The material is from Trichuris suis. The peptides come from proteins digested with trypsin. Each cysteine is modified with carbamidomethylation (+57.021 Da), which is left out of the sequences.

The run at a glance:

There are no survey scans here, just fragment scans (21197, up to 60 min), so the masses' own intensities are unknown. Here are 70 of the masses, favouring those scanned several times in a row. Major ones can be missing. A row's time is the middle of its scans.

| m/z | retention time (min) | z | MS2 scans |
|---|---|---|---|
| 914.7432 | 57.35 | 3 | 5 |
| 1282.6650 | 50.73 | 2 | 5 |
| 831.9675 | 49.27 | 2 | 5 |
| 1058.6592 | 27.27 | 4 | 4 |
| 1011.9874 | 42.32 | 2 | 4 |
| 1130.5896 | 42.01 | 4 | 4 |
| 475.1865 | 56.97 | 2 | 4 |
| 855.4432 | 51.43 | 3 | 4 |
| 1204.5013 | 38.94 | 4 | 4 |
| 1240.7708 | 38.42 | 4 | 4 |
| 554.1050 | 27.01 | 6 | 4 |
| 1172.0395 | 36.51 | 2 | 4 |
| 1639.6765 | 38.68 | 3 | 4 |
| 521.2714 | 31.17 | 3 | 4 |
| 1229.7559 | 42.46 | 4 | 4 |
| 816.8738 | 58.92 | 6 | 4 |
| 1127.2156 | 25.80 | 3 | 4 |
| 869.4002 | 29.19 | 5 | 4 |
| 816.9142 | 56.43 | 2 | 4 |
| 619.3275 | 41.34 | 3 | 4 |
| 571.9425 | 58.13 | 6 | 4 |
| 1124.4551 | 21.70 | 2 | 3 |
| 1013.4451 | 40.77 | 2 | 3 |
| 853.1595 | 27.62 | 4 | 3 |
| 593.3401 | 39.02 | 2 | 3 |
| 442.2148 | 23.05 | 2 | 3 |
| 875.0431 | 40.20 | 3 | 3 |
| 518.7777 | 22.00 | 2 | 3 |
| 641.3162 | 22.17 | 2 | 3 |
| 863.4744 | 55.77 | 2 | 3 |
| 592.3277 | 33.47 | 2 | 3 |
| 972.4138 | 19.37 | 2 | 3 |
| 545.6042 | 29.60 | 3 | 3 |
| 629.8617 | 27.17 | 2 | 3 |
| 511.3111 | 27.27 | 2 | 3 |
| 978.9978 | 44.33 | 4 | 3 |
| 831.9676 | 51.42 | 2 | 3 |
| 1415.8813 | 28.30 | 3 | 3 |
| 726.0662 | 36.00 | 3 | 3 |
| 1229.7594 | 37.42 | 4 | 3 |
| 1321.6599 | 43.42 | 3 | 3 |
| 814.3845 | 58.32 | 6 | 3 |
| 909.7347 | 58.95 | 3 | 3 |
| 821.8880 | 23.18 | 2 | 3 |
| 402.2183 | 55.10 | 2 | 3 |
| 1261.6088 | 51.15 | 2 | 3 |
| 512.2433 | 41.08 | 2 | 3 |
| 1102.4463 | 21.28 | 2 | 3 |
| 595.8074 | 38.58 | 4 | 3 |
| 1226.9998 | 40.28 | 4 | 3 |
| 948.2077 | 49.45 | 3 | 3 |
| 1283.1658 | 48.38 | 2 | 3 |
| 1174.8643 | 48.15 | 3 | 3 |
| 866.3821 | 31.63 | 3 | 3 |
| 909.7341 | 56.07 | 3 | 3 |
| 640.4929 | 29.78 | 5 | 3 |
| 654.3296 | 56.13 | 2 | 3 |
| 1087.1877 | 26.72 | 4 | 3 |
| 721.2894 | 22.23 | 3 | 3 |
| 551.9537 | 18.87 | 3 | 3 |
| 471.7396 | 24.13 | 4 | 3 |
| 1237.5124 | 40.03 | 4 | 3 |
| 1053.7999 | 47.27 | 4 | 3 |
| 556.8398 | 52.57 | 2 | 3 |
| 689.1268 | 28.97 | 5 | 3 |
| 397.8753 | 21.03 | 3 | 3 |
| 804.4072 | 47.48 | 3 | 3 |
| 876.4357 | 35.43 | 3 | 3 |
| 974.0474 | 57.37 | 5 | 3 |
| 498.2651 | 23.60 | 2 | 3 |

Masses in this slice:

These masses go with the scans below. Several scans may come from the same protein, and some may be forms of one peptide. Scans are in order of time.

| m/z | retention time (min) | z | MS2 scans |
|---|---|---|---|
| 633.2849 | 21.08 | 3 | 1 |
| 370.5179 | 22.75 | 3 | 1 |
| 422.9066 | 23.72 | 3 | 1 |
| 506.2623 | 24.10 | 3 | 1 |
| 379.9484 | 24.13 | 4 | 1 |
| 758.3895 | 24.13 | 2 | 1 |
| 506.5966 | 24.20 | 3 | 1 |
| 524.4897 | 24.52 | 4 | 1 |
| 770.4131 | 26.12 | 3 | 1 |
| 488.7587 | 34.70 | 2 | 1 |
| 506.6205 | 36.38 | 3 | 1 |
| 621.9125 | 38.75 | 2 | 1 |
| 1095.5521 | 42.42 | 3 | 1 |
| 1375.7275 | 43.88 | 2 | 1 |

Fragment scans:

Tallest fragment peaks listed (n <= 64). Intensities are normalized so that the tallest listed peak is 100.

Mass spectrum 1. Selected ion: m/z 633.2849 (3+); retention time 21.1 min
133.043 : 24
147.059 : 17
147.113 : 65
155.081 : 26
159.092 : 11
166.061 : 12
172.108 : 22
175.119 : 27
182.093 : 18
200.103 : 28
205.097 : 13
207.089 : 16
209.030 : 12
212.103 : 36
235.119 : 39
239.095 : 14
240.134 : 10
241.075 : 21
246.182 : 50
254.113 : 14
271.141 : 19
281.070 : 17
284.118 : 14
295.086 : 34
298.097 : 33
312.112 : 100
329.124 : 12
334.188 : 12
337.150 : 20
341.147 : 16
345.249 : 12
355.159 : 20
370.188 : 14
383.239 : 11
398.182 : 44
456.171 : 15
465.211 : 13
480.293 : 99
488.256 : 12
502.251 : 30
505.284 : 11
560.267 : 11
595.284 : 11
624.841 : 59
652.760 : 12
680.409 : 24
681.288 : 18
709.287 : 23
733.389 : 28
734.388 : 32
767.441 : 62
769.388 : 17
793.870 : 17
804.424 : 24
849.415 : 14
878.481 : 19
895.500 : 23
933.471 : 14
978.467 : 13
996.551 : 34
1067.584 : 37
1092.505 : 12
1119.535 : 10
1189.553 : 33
Proposed sequence: not identified
Several fragments fit a peptide of similar m/z: QAATQSSLPHVK, 2+, precursor 633.84. Ions: y1 at 147.113 | b2 at 200.103 | y2 at 246.182 | b3 at 271.141 | y3 at 383.239 | y4 at 480.293 | y6 at 680.409 | y7 at 767.441 | y8 at 895.500 | y9 at 996.551 | y10 at 1067.584

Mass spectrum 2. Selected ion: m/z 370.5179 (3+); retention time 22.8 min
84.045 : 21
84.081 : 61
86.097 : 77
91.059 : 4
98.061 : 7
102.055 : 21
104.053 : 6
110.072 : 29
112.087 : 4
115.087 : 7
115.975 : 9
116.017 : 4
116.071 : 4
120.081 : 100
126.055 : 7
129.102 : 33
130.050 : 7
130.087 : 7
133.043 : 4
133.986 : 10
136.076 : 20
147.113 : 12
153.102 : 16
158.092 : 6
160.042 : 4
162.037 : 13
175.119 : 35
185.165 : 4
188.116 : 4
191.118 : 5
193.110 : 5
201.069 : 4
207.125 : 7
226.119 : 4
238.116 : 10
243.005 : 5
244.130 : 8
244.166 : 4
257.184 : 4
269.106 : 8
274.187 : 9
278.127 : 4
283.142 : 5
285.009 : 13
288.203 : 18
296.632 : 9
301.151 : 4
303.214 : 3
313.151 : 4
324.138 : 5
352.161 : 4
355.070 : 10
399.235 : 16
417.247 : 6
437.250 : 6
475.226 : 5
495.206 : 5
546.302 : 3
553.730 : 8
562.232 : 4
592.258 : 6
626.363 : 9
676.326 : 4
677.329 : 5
Proposed sequence: HPPTMEELR [0.55] / another sequence or form [0.45]
Protein: CBF1-interacting co-repressor CIR N-terminal domain-containing protein (M514_20551, A0A085NCV6), if the peptide is right
Peak labels: immonium L/I at 86.097 | y1 at 175.119 | immonium H at 110.072 | immonium E-H2O at 84.045 | immonium E at 102.055 | y2 at 288.203 | y3-H2O at 399.235 | a2 at 207.125 | immonium M at 104.053 | y1-NH3 at 158.092 | y3 at 417.247 | y5 at 677.329 | immonium R-NH3 at 112.087

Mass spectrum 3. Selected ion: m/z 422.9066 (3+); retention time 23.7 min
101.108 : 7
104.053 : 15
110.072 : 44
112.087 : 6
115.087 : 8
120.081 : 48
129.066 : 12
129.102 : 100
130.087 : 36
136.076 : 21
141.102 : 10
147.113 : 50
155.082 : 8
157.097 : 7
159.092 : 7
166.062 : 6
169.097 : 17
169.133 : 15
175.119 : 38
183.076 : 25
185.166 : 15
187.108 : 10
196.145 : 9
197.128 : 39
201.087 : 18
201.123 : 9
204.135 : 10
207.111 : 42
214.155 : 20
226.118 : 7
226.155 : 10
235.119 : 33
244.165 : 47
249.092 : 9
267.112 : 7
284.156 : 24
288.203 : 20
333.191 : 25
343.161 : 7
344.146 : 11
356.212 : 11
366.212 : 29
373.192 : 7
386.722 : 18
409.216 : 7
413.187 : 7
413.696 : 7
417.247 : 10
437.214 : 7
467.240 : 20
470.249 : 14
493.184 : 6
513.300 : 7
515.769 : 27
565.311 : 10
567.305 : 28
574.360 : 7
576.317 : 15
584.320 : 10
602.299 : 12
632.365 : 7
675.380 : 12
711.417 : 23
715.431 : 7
Proposed sequence: VDDLIHEGLKK [0.65] / another sequence or form [0.35]
Protein: Large ribosomal subunit protein P2 (M513_04569, A0A085MBM8), if the peptide is right
Peak labels: y1-H2O at 129.102 | y1 at 147.113 | immonium H at 110.072 | y1-NH3 at 130.087 | y6 at 711.417 | y6 2+ at 356.212 | a2 at 187.108 | y10 2+ at 584.320 | immonium K at 101.108 | y5 at 574.360

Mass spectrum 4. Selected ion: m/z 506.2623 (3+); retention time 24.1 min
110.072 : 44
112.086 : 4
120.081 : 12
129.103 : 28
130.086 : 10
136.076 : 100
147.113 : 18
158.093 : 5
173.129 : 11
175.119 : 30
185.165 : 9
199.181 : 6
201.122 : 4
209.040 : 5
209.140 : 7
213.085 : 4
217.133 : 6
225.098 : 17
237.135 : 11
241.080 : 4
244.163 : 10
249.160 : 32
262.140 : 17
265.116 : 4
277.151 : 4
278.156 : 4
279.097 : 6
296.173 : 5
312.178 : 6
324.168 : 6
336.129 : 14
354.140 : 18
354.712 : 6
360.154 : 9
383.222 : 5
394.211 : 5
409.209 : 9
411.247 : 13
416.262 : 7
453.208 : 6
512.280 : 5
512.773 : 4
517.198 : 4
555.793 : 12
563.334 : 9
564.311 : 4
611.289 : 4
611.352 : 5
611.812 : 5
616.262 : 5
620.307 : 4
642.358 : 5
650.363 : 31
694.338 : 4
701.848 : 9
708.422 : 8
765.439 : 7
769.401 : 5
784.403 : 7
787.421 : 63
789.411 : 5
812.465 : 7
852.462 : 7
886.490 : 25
Proposed sequence: LYESHVHSFAVAR as its M+1 isotope [0.99]
Protein: Receptor expression-enhancing protein (M513_09771, A0A085LWH8)
Peak labels: immonium Y at 136.076 | y7 at 787.421 | immonium H at 110.072 | a2 at 249.160 | y6 at 650.363 | y1 at 175.119 | y8 at 886.490 | internal ESH at 354.140 | internal SH at 225.098 | internal ESH-H2O at 336.129 | immonium F at 120.081 | y10 2+ at 555.793 | internal HV at 237.135 | y5 at 563.334 | y12 2+ at 701.848 | internal HV-CO at 209.140 | y4 at 416.262 | internal ESHV at 453.208 | internal SHV at 324.168 | y9 2+ at 512.280 | y1-NH3 at 158.093 | y7 2+ at 394.211 | b2 at 277.151 | immonium R-NH3 at 112.086

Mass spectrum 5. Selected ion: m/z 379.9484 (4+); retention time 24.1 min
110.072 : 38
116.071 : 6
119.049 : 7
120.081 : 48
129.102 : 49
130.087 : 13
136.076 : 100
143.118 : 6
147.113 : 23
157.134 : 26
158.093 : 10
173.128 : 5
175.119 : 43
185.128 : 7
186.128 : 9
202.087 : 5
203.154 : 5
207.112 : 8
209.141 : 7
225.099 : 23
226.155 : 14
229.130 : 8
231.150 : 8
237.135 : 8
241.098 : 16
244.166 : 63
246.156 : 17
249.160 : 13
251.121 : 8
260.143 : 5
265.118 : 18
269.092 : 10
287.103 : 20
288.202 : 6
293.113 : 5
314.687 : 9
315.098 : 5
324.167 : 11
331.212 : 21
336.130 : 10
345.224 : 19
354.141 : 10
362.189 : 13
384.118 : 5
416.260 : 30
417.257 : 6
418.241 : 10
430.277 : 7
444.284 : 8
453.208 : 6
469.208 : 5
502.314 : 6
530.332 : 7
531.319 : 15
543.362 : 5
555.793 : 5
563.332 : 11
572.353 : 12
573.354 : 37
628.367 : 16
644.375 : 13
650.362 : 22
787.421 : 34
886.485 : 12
Proposed sequence: LYESHVHSFAVAR as its M+1 isotope [0.99]
Protein: Receptor expression-enhancing protein (M513_09771, A0A085LWH8)
Peak labels: immonium Y at 136.076 | immonium F at 120.081 | y1 at 175.119 | immonium H at 110.072 | y7 at 787.421 | y4 at 416.260 | y6 at 650.362 | y3 at 345.224 | y2 at 246.156 | a2 at 249.160 | y8 at 886.485 | internal SHV at 324.167 | y5 at 563.332 | internal ESH at 354.141 | internal ESH-H2O at 336.130 | y1-NH3 at 158.093 | y2-NH3 at 229.130 | internal ESHV at 453.208 | y10 2+ at 555.793

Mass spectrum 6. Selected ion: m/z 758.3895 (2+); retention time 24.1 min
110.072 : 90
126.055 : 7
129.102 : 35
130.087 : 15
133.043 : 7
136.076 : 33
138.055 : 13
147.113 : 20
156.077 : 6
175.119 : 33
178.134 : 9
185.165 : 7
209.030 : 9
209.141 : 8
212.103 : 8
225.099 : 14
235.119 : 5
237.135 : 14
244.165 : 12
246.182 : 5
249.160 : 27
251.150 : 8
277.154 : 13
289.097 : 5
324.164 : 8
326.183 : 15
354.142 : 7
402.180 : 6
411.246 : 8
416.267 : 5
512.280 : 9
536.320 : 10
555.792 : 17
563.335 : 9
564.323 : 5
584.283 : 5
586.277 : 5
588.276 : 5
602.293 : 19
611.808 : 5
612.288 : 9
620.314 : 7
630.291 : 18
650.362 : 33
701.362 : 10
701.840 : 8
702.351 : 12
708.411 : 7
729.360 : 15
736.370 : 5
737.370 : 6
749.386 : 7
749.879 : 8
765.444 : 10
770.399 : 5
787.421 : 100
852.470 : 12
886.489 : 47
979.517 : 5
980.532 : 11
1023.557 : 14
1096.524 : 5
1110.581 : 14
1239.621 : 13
Proposed sequence: LYESHVHSFAVAR [0.99]
Protein: Receptor expression-enhancing protein (M513_09771, A0A085LWH8)
Peak labels: y7 at 787.421 | immonium H at 110.072 | y8 at 886.489 | y6 at 650.362 | y1 at 175.119 | immonium Y at 136.076 | a2 at 249.160 | a5 at 602.293 | b5 at 630.291 | y10 2+ at 555.792 | b6 at 729.360 | internal HV at 237.135 | y10 at 1110.581 | y9 at 1023.557 | internal SH at 225.099 | y11 at 1239.621 | b2 at 277.154 | a6 at 701.362 | b5-H2O at 612.288 | y9 2+ at 512.280 | y5 at 563.335 | p-NH3 2+ at 749.879 | internal HV-CO at 209.141 | y12 2+ at 701.840 | p-H2O 2+ at 749.386 | y11 2+ at 620.314 | internal ESH at 354.142 | b10 2+ at 586.277 | y4 at 416.267 | y7-NH3 at 770.399 | y11-NH3 2+ at 611.808

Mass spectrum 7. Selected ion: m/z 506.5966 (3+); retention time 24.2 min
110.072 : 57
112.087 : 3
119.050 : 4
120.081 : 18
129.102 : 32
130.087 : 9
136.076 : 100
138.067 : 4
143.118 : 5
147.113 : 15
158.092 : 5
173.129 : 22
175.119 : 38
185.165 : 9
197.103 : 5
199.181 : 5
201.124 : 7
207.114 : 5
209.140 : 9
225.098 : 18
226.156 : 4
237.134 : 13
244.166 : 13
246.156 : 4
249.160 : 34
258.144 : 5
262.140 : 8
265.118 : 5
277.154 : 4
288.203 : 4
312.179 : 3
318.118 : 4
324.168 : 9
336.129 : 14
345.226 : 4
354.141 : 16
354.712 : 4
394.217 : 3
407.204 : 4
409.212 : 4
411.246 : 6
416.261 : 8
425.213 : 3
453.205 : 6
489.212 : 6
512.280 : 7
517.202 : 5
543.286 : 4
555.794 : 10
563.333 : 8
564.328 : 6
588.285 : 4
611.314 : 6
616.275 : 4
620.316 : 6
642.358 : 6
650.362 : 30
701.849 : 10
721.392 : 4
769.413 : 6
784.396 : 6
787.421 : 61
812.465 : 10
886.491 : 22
Proposed sequence: LYESHVHSFAVAR as its M+2 isotope [0.99]
Protein: Receptor expression-enhancing protein (M513_09771, A0A085LWH8)
Peak labels: immonium Y at 136.076 | y7 at 787.421 | immonium H at 110.072 | y1 at 175.119 | a2 at 249.160 | y6 at 650.362 | y8 at 886.491 | immonium F at 120.081 | internal SH at 225.098 | internal ESH at 354.141 | internal ESH-H2O at 336.129 | internal HV at 237.134 | y12 2+ at 701.849 | y10 2+ at 555.794 | internal HV-CO at 209.140 | internal SHV at 324.168 | y5 at 563.333 | y4 at 416.261 | y9 2+ at 512.280 | y11 2+ at 620.316 | y11-H2O 2+ at 611.314 | y7-H2O at 769.413 | internal YESH at 517.202 | y1-NH3 at 158.092 | internal SH-CO at 197.103 | y2 at 246.156 | b2 at 277.154 | y3 at 345.226 | y7 2+ at 394.217 | immonium R-NH3 at 112.087

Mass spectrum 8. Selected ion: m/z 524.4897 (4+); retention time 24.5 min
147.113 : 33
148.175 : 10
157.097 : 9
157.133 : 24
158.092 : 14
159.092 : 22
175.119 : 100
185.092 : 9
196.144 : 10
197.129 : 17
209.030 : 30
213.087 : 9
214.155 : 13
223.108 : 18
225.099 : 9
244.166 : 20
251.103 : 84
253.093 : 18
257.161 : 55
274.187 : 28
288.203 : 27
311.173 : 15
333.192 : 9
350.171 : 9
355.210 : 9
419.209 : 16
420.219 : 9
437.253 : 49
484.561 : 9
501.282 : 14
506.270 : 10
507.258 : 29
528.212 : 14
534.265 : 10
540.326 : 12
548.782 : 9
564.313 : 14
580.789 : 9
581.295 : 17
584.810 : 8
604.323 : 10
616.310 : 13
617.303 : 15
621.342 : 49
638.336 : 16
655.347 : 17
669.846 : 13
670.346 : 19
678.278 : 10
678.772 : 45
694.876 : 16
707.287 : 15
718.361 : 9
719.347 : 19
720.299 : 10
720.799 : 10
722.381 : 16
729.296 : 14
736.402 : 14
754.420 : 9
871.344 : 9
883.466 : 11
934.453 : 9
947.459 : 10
Proposed sequence: unknown

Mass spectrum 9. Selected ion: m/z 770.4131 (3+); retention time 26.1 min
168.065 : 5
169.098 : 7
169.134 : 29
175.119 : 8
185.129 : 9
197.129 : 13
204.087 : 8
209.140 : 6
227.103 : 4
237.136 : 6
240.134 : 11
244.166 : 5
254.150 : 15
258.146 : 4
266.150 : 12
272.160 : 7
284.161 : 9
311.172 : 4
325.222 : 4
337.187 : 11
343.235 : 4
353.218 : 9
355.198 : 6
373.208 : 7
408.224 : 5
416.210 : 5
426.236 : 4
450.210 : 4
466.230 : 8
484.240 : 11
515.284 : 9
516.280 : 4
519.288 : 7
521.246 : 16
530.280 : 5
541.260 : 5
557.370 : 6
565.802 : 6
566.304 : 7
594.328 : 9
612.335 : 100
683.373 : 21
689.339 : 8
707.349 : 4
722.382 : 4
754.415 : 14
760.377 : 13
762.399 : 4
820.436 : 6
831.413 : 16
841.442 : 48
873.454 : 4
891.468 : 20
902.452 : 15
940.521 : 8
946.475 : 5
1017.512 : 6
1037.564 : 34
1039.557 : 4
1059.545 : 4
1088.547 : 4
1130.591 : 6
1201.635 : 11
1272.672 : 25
Proposed sequence: LASVPSGHAAPAAAAPVSAAPPAAEK [0.99]
Protein: Large ribosomal subunit protein P2 (M513_04569, A0A085MBM8)
Peak labels: b7 at 612.335 | y9 at 841.442 | y11 at 1037.564 | internal VP-CO at 169.134 | b15 at 1272.672 | y7 at 683.373 | b10 at 891.468 | internal PSGHAA at 521.246 | b3-H2O at 254.150 | y8 at 754.415 | internal VP at 197.129 | internal APP at 266.150 | internal AAP at 240.134 | internal AAPP at 337.187 | b14 at 1201.635 | b7-H2O at 594.328 | y5 at 515.284 | b2 at 185.129 | b4-H2O at 353.218 | internal SVP at 284.161 | y10 at 940.521 | internal PPAAE at 466.230 | y11 2+ at 519.288 | internal AP at 169.098 | b3 at 272.160 | b13 2+ iso1 at 566.304 | b13 2+ at 565.802 | b13 at 1130.591 | b9 at 820.436 | internal ASVP at 355.198 | b12 2+ at 530.280 | a3 at 244.166 | b10-H2O at 873.454 | internal PVSAA at 426.236 | internal PSGHA at 450.210 | internal AAPA at 311.172 | y5 2+ at 258.146

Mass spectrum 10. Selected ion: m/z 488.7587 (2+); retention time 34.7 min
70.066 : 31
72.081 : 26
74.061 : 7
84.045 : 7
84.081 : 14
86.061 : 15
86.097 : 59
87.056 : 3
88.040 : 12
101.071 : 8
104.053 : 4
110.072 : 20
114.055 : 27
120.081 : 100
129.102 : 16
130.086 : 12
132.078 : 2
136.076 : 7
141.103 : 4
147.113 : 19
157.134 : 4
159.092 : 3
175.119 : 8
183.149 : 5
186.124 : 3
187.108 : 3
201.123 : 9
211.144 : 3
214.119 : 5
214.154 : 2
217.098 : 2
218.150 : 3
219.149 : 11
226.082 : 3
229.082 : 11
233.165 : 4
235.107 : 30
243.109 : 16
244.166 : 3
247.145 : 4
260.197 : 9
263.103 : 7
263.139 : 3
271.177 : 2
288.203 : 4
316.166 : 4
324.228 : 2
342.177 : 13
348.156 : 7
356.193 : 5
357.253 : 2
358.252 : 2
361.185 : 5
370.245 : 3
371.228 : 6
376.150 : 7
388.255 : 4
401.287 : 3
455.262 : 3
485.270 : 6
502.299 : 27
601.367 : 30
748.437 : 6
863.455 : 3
Proposed sequence: (ac)-ADFVNQIK [0.99]
Protein: Receptor expression-enhancing protein (M513_09771, A0A085LWH8)
Peak labels: immonium F at 120.081 | immonium L/I at 86.097 | internal DF-CO at 235.107 | y5 at 601.367 | b1 at 114.055 | y4 at 502.299 | immonium V at 72.081 | y1 at 147.113 | internal NQ at 243.109 | y1-H2O at 129.102 | a1 at 86.061 | immonium K-NH3 at 84.081 | internal VNQ at 342.177 | immonium D at 88.040 | y1-NH3 at 130.086 | b2 at 229.082 | internal FV-CO at 219.149 | y2 at 260.197 | immonium Q at 101.071 | internal DF at 263.103 | b3 at 376.150 | a3 at 348.156 | immonium Q-NH3 at 84.045 | y3-NH3 at 371.228 | y4-NH3 at 485.270 | y6 at 748.437 | internal FVN at 361.185 | internal NQI at 356.193 | internal VN at 214.119 | y3 at 388.255 | internal FV at 247.145 | y7 at 863.455 | internal VN-CO at 186.124 | y3-H2O at 370.245 | internal VNQI at 455.262 | immonium N at 87.056

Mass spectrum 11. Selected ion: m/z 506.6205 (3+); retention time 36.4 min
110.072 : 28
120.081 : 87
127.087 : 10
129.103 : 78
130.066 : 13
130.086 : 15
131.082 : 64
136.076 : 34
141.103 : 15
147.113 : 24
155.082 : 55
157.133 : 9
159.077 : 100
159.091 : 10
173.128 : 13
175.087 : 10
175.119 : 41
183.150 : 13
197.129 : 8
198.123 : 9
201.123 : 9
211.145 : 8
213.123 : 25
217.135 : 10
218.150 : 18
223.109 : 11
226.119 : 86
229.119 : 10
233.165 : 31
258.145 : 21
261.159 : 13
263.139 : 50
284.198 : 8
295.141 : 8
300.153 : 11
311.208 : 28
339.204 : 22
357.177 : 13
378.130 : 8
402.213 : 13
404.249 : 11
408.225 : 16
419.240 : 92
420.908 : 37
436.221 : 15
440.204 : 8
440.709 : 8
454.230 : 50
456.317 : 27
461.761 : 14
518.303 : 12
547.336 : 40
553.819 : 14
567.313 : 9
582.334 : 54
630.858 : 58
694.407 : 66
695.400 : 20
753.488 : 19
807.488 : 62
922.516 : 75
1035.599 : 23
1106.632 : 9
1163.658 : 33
Proposed sequence: SAVPGALDLFKPFR [0.99]
Protein: RRM domain-containing protein (M513_08995, A0A085LYW0)
Peak labels: b2 at 159.077 | y3 at 419.240 | immonium F at 120.081 | internal PGA at 226.119 | y7 at 922.516 | y5 at 694.407 | a2 at 131.082 | y6 at 807.488 | y11 2+ at 630.858 | internal PG at 155.082 | y10 2+ at 582.334 | internal PGALD at 454.230 | y1 at 175.119 | y4 at 547.336 | y11 3+ at 420.908 | y10 at 1163.658 | internal LF-CO at 233.165 | y8 at 1035.599 | internal PGAL at 339.204 | b3 at 258.145 | y7 2+ at 461.761 | y9 2+ at 553.819 | internal GALD at 357.177 | y3-NH3 at 402.213 | internal LF at 261.159 | y8 2+ at 518.303 | y6 2+ at 404.249 | internal ALD at 300.153 | internal LD at 229.119 | internal PG-CO at 127.087 | internal LD-CO at 201.123 | y9 at 1106.632 | internal PGALDL at 567.313 | internal VP at 197.129

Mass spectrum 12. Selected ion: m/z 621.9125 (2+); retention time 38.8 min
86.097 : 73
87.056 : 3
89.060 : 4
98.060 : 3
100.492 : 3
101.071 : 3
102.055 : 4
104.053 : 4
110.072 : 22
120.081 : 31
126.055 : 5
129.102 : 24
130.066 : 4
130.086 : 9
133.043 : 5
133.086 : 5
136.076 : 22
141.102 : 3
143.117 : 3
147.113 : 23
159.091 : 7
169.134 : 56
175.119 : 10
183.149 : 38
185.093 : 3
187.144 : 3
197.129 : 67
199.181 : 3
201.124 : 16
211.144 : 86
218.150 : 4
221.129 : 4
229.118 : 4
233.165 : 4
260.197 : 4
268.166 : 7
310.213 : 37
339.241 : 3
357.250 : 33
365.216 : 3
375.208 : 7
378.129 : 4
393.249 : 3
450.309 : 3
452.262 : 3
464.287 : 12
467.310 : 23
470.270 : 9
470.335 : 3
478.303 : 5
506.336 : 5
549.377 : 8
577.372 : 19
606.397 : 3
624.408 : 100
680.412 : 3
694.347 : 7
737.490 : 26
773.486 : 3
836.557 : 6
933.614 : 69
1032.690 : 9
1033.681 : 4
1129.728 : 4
Proposed sequence: IPVPVIPGLPLK [0.99]
Protein: electron-transferring-flavoprotein dehydrogenase (M514_26187, A0A085MWM2)
Peak labels: y6 at 624.408 | b2 at 211.144 | immonium L/I at 86.097 | y9 at 933.614 | internal PV at 197.129 | internal PV-CO at 169.134 | a2 at 183.149 | b3 at 310.213 | y3 at 357.250 | y7 at 737.490 | y1-H2O at 129.102 | y9 2+ at 467.310 | y1 at 147.113 | internal PVIPGL at 577.372 | internal PVIPG at 464.287 | y1-NH3 at 130.086 | y10 at 1032.690 | internal IPG at 268.166 | y8 at 836.557 | internal PGLPL at 478.303 | b5 at 506.336 | y2 at 260.197 | y11 at 1129.728 | y3-H2O at 339.241 | b8 at 773.486 | internal PGLP at 365.216 | y4 at 470.335 | internal PVPV at 393.249

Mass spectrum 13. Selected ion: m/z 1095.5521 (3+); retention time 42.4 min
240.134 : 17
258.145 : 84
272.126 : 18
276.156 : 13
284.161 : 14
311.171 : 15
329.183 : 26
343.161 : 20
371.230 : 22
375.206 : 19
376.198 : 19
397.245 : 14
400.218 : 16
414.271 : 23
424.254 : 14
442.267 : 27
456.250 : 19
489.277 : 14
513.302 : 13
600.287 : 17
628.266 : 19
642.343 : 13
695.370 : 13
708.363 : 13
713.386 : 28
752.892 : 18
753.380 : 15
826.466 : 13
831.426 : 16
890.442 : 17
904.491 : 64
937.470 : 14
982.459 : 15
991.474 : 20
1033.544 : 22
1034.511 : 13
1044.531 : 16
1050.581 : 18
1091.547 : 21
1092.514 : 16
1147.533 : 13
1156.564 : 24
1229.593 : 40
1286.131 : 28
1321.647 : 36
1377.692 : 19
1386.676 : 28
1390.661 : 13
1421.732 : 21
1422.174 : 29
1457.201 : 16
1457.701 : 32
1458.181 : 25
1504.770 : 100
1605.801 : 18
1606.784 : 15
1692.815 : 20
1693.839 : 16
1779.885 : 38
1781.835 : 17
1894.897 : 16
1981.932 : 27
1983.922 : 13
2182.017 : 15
Proposed sequence: SGILAAEAIFESLSDSSTPSSTVEPVRFEEK as its M+1 isotope [0.99]
Protein: electron-transferring-flavoprotein dehydrogenase (M514_26187, A0A085MWM2)
Peak labels: b15 at 1504.770 | b3 at 258.145 | y7 at 904.491 | y22 2+ at 1229.593 | b18 at 1779.885 | y24 2+ at 1321.647 | y27 2+ iso1 at 1457.701 | y23 2+ at 1286.131 | b8 at 713.386 | b5 at 442.267 | y18 at 1981.932 | a5 at 414.271 | b4 at 371.230 | y8 at 1033.544 | y20 2+ at 1091.547 | y18 2+ at 991.474 | y15 at 1692.815 | internal AAEA at 343.161 | y14 at 1605.801 | y13 2+ at 752.892 | internal AAE at 272.126 | y16 2+ at 890.442 | b3-H2O at 240.134 | y27 2+ at 1457.201 | y17 at 1894.897 | y18-H2O 2+ at 982.459 | y20 at 2182.017 | b5-H2O at 424.254 | b6 at 513.302 | b7 at 642.343 | y5 at 708.363 | y21-NH3 2+ at 1147.533 | y2 at 276.156 | b9 at 826.466 | b8-H2O at 695.370 | y12-NH3 at 1390.661

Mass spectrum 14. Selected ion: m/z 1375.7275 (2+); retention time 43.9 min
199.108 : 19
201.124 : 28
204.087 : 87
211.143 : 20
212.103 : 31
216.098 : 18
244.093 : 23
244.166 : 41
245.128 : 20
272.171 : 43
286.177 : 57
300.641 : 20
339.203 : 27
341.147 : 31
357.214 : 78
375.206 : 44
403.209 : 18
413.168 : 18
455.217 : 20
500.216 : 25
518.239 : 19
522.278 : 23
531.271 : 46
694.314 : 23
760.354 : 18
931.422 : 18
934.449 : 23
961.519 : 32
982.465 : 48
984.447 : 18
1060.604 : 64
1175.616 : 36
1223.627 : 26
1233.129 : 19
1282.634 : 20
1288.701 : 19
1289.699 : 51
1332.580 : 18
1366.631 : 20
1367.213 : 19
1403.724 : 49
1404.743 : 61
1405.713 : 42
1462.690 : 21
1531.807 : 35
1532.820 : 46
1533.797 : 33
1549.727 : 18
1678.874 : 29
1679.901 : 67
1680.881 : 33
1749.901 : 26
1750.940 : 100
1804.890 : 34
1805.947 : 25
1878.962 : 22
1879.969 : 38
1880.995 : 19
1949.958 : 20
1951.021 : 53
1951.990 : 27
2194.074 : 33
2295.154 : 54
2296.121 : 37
Proposed sequence: unassigned

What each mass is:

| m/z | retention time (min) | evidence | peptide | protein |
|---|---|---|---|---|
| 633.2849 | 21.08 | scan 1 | not assigned | - |
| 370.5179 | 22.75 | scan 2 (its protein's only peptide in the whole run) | HPPTMEELR (uncertain) | CBF1-interacting co-repressor CIR N-terminal domain-containing protein (A0A085NCV6), if the peptide is right (rests on one peptide) |
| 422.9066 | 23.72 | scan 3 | VDDLIHEGLKK (uncertain) | Large ribosomal subunit protein P2 (A0A085MBM8), if the peptide is right |
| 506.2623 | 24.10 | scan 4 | LYESHVHSFAVAR as its M+1 isotope | Receptor expression-enhancing protein (A0A085LWH8) |
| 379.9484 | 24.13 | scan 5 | LYESHVHSFAVAR as its M+1 isotope | Receptor expression-enhancing protein (A0A085LWH8) |
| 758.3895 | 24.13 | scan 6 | LYESHVHSFAVAR | Receptor expression-enhancing protein (A0A085LWH8) |
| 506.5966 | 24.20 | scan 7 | LYESHVHSFAVAR as its M+2 isotope | Receptor expression-enhancing protein (A0A085LWH8) |
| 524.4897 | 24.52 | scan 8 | not assigned | - |
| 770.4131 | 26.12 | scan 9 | LASVPSGHAAPAAAAPVSAAPPAAEK | Large ribosomal subunit protein P2 (A0A085MBM8) |
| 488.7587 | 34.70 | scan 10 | (ac)-ADFVNQIK | Receptor expression-enhancing protein (A0A085LWH8) |
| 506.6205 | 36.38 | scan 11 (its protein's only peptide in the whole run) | SAVPGALDLFKPFR | RRM domain-containing protein (A0A085LYW0) (rests on one peptide) |
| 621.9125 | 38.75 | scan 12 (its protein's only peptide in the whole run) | IPVPVIPGLPLK | electron-transferring-flavoprotein dehydrogenase (A0A085MWM2) (rests on one peptide) |
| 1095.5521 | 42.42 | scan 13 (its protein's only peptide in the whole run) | SGILAAEAIFESLSDSSTPSSTVEPVRFEEK as its M+1 isotope | electron-transferring-flavoprotein dehydrogenase (A0A085MWM2) (rests on one peptide) |
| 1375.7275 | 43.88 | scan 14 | not assigned | - |

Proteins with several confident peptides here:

- Scans 4, 5, 6, 7 and 10: 2 peptides of Receptor expression-enhancing protein (M513_09771, A0A085LWH8). These scans cover residues 2-9 and 139-151 of its 161 residues.
- Scans 12 and 13: 2 peptides of electron-transferring-flavoprotein dehydrogenase (M514_26187, A0A085MWM2). These scans cover residues 95-106 and 346-376 of its 997 residues.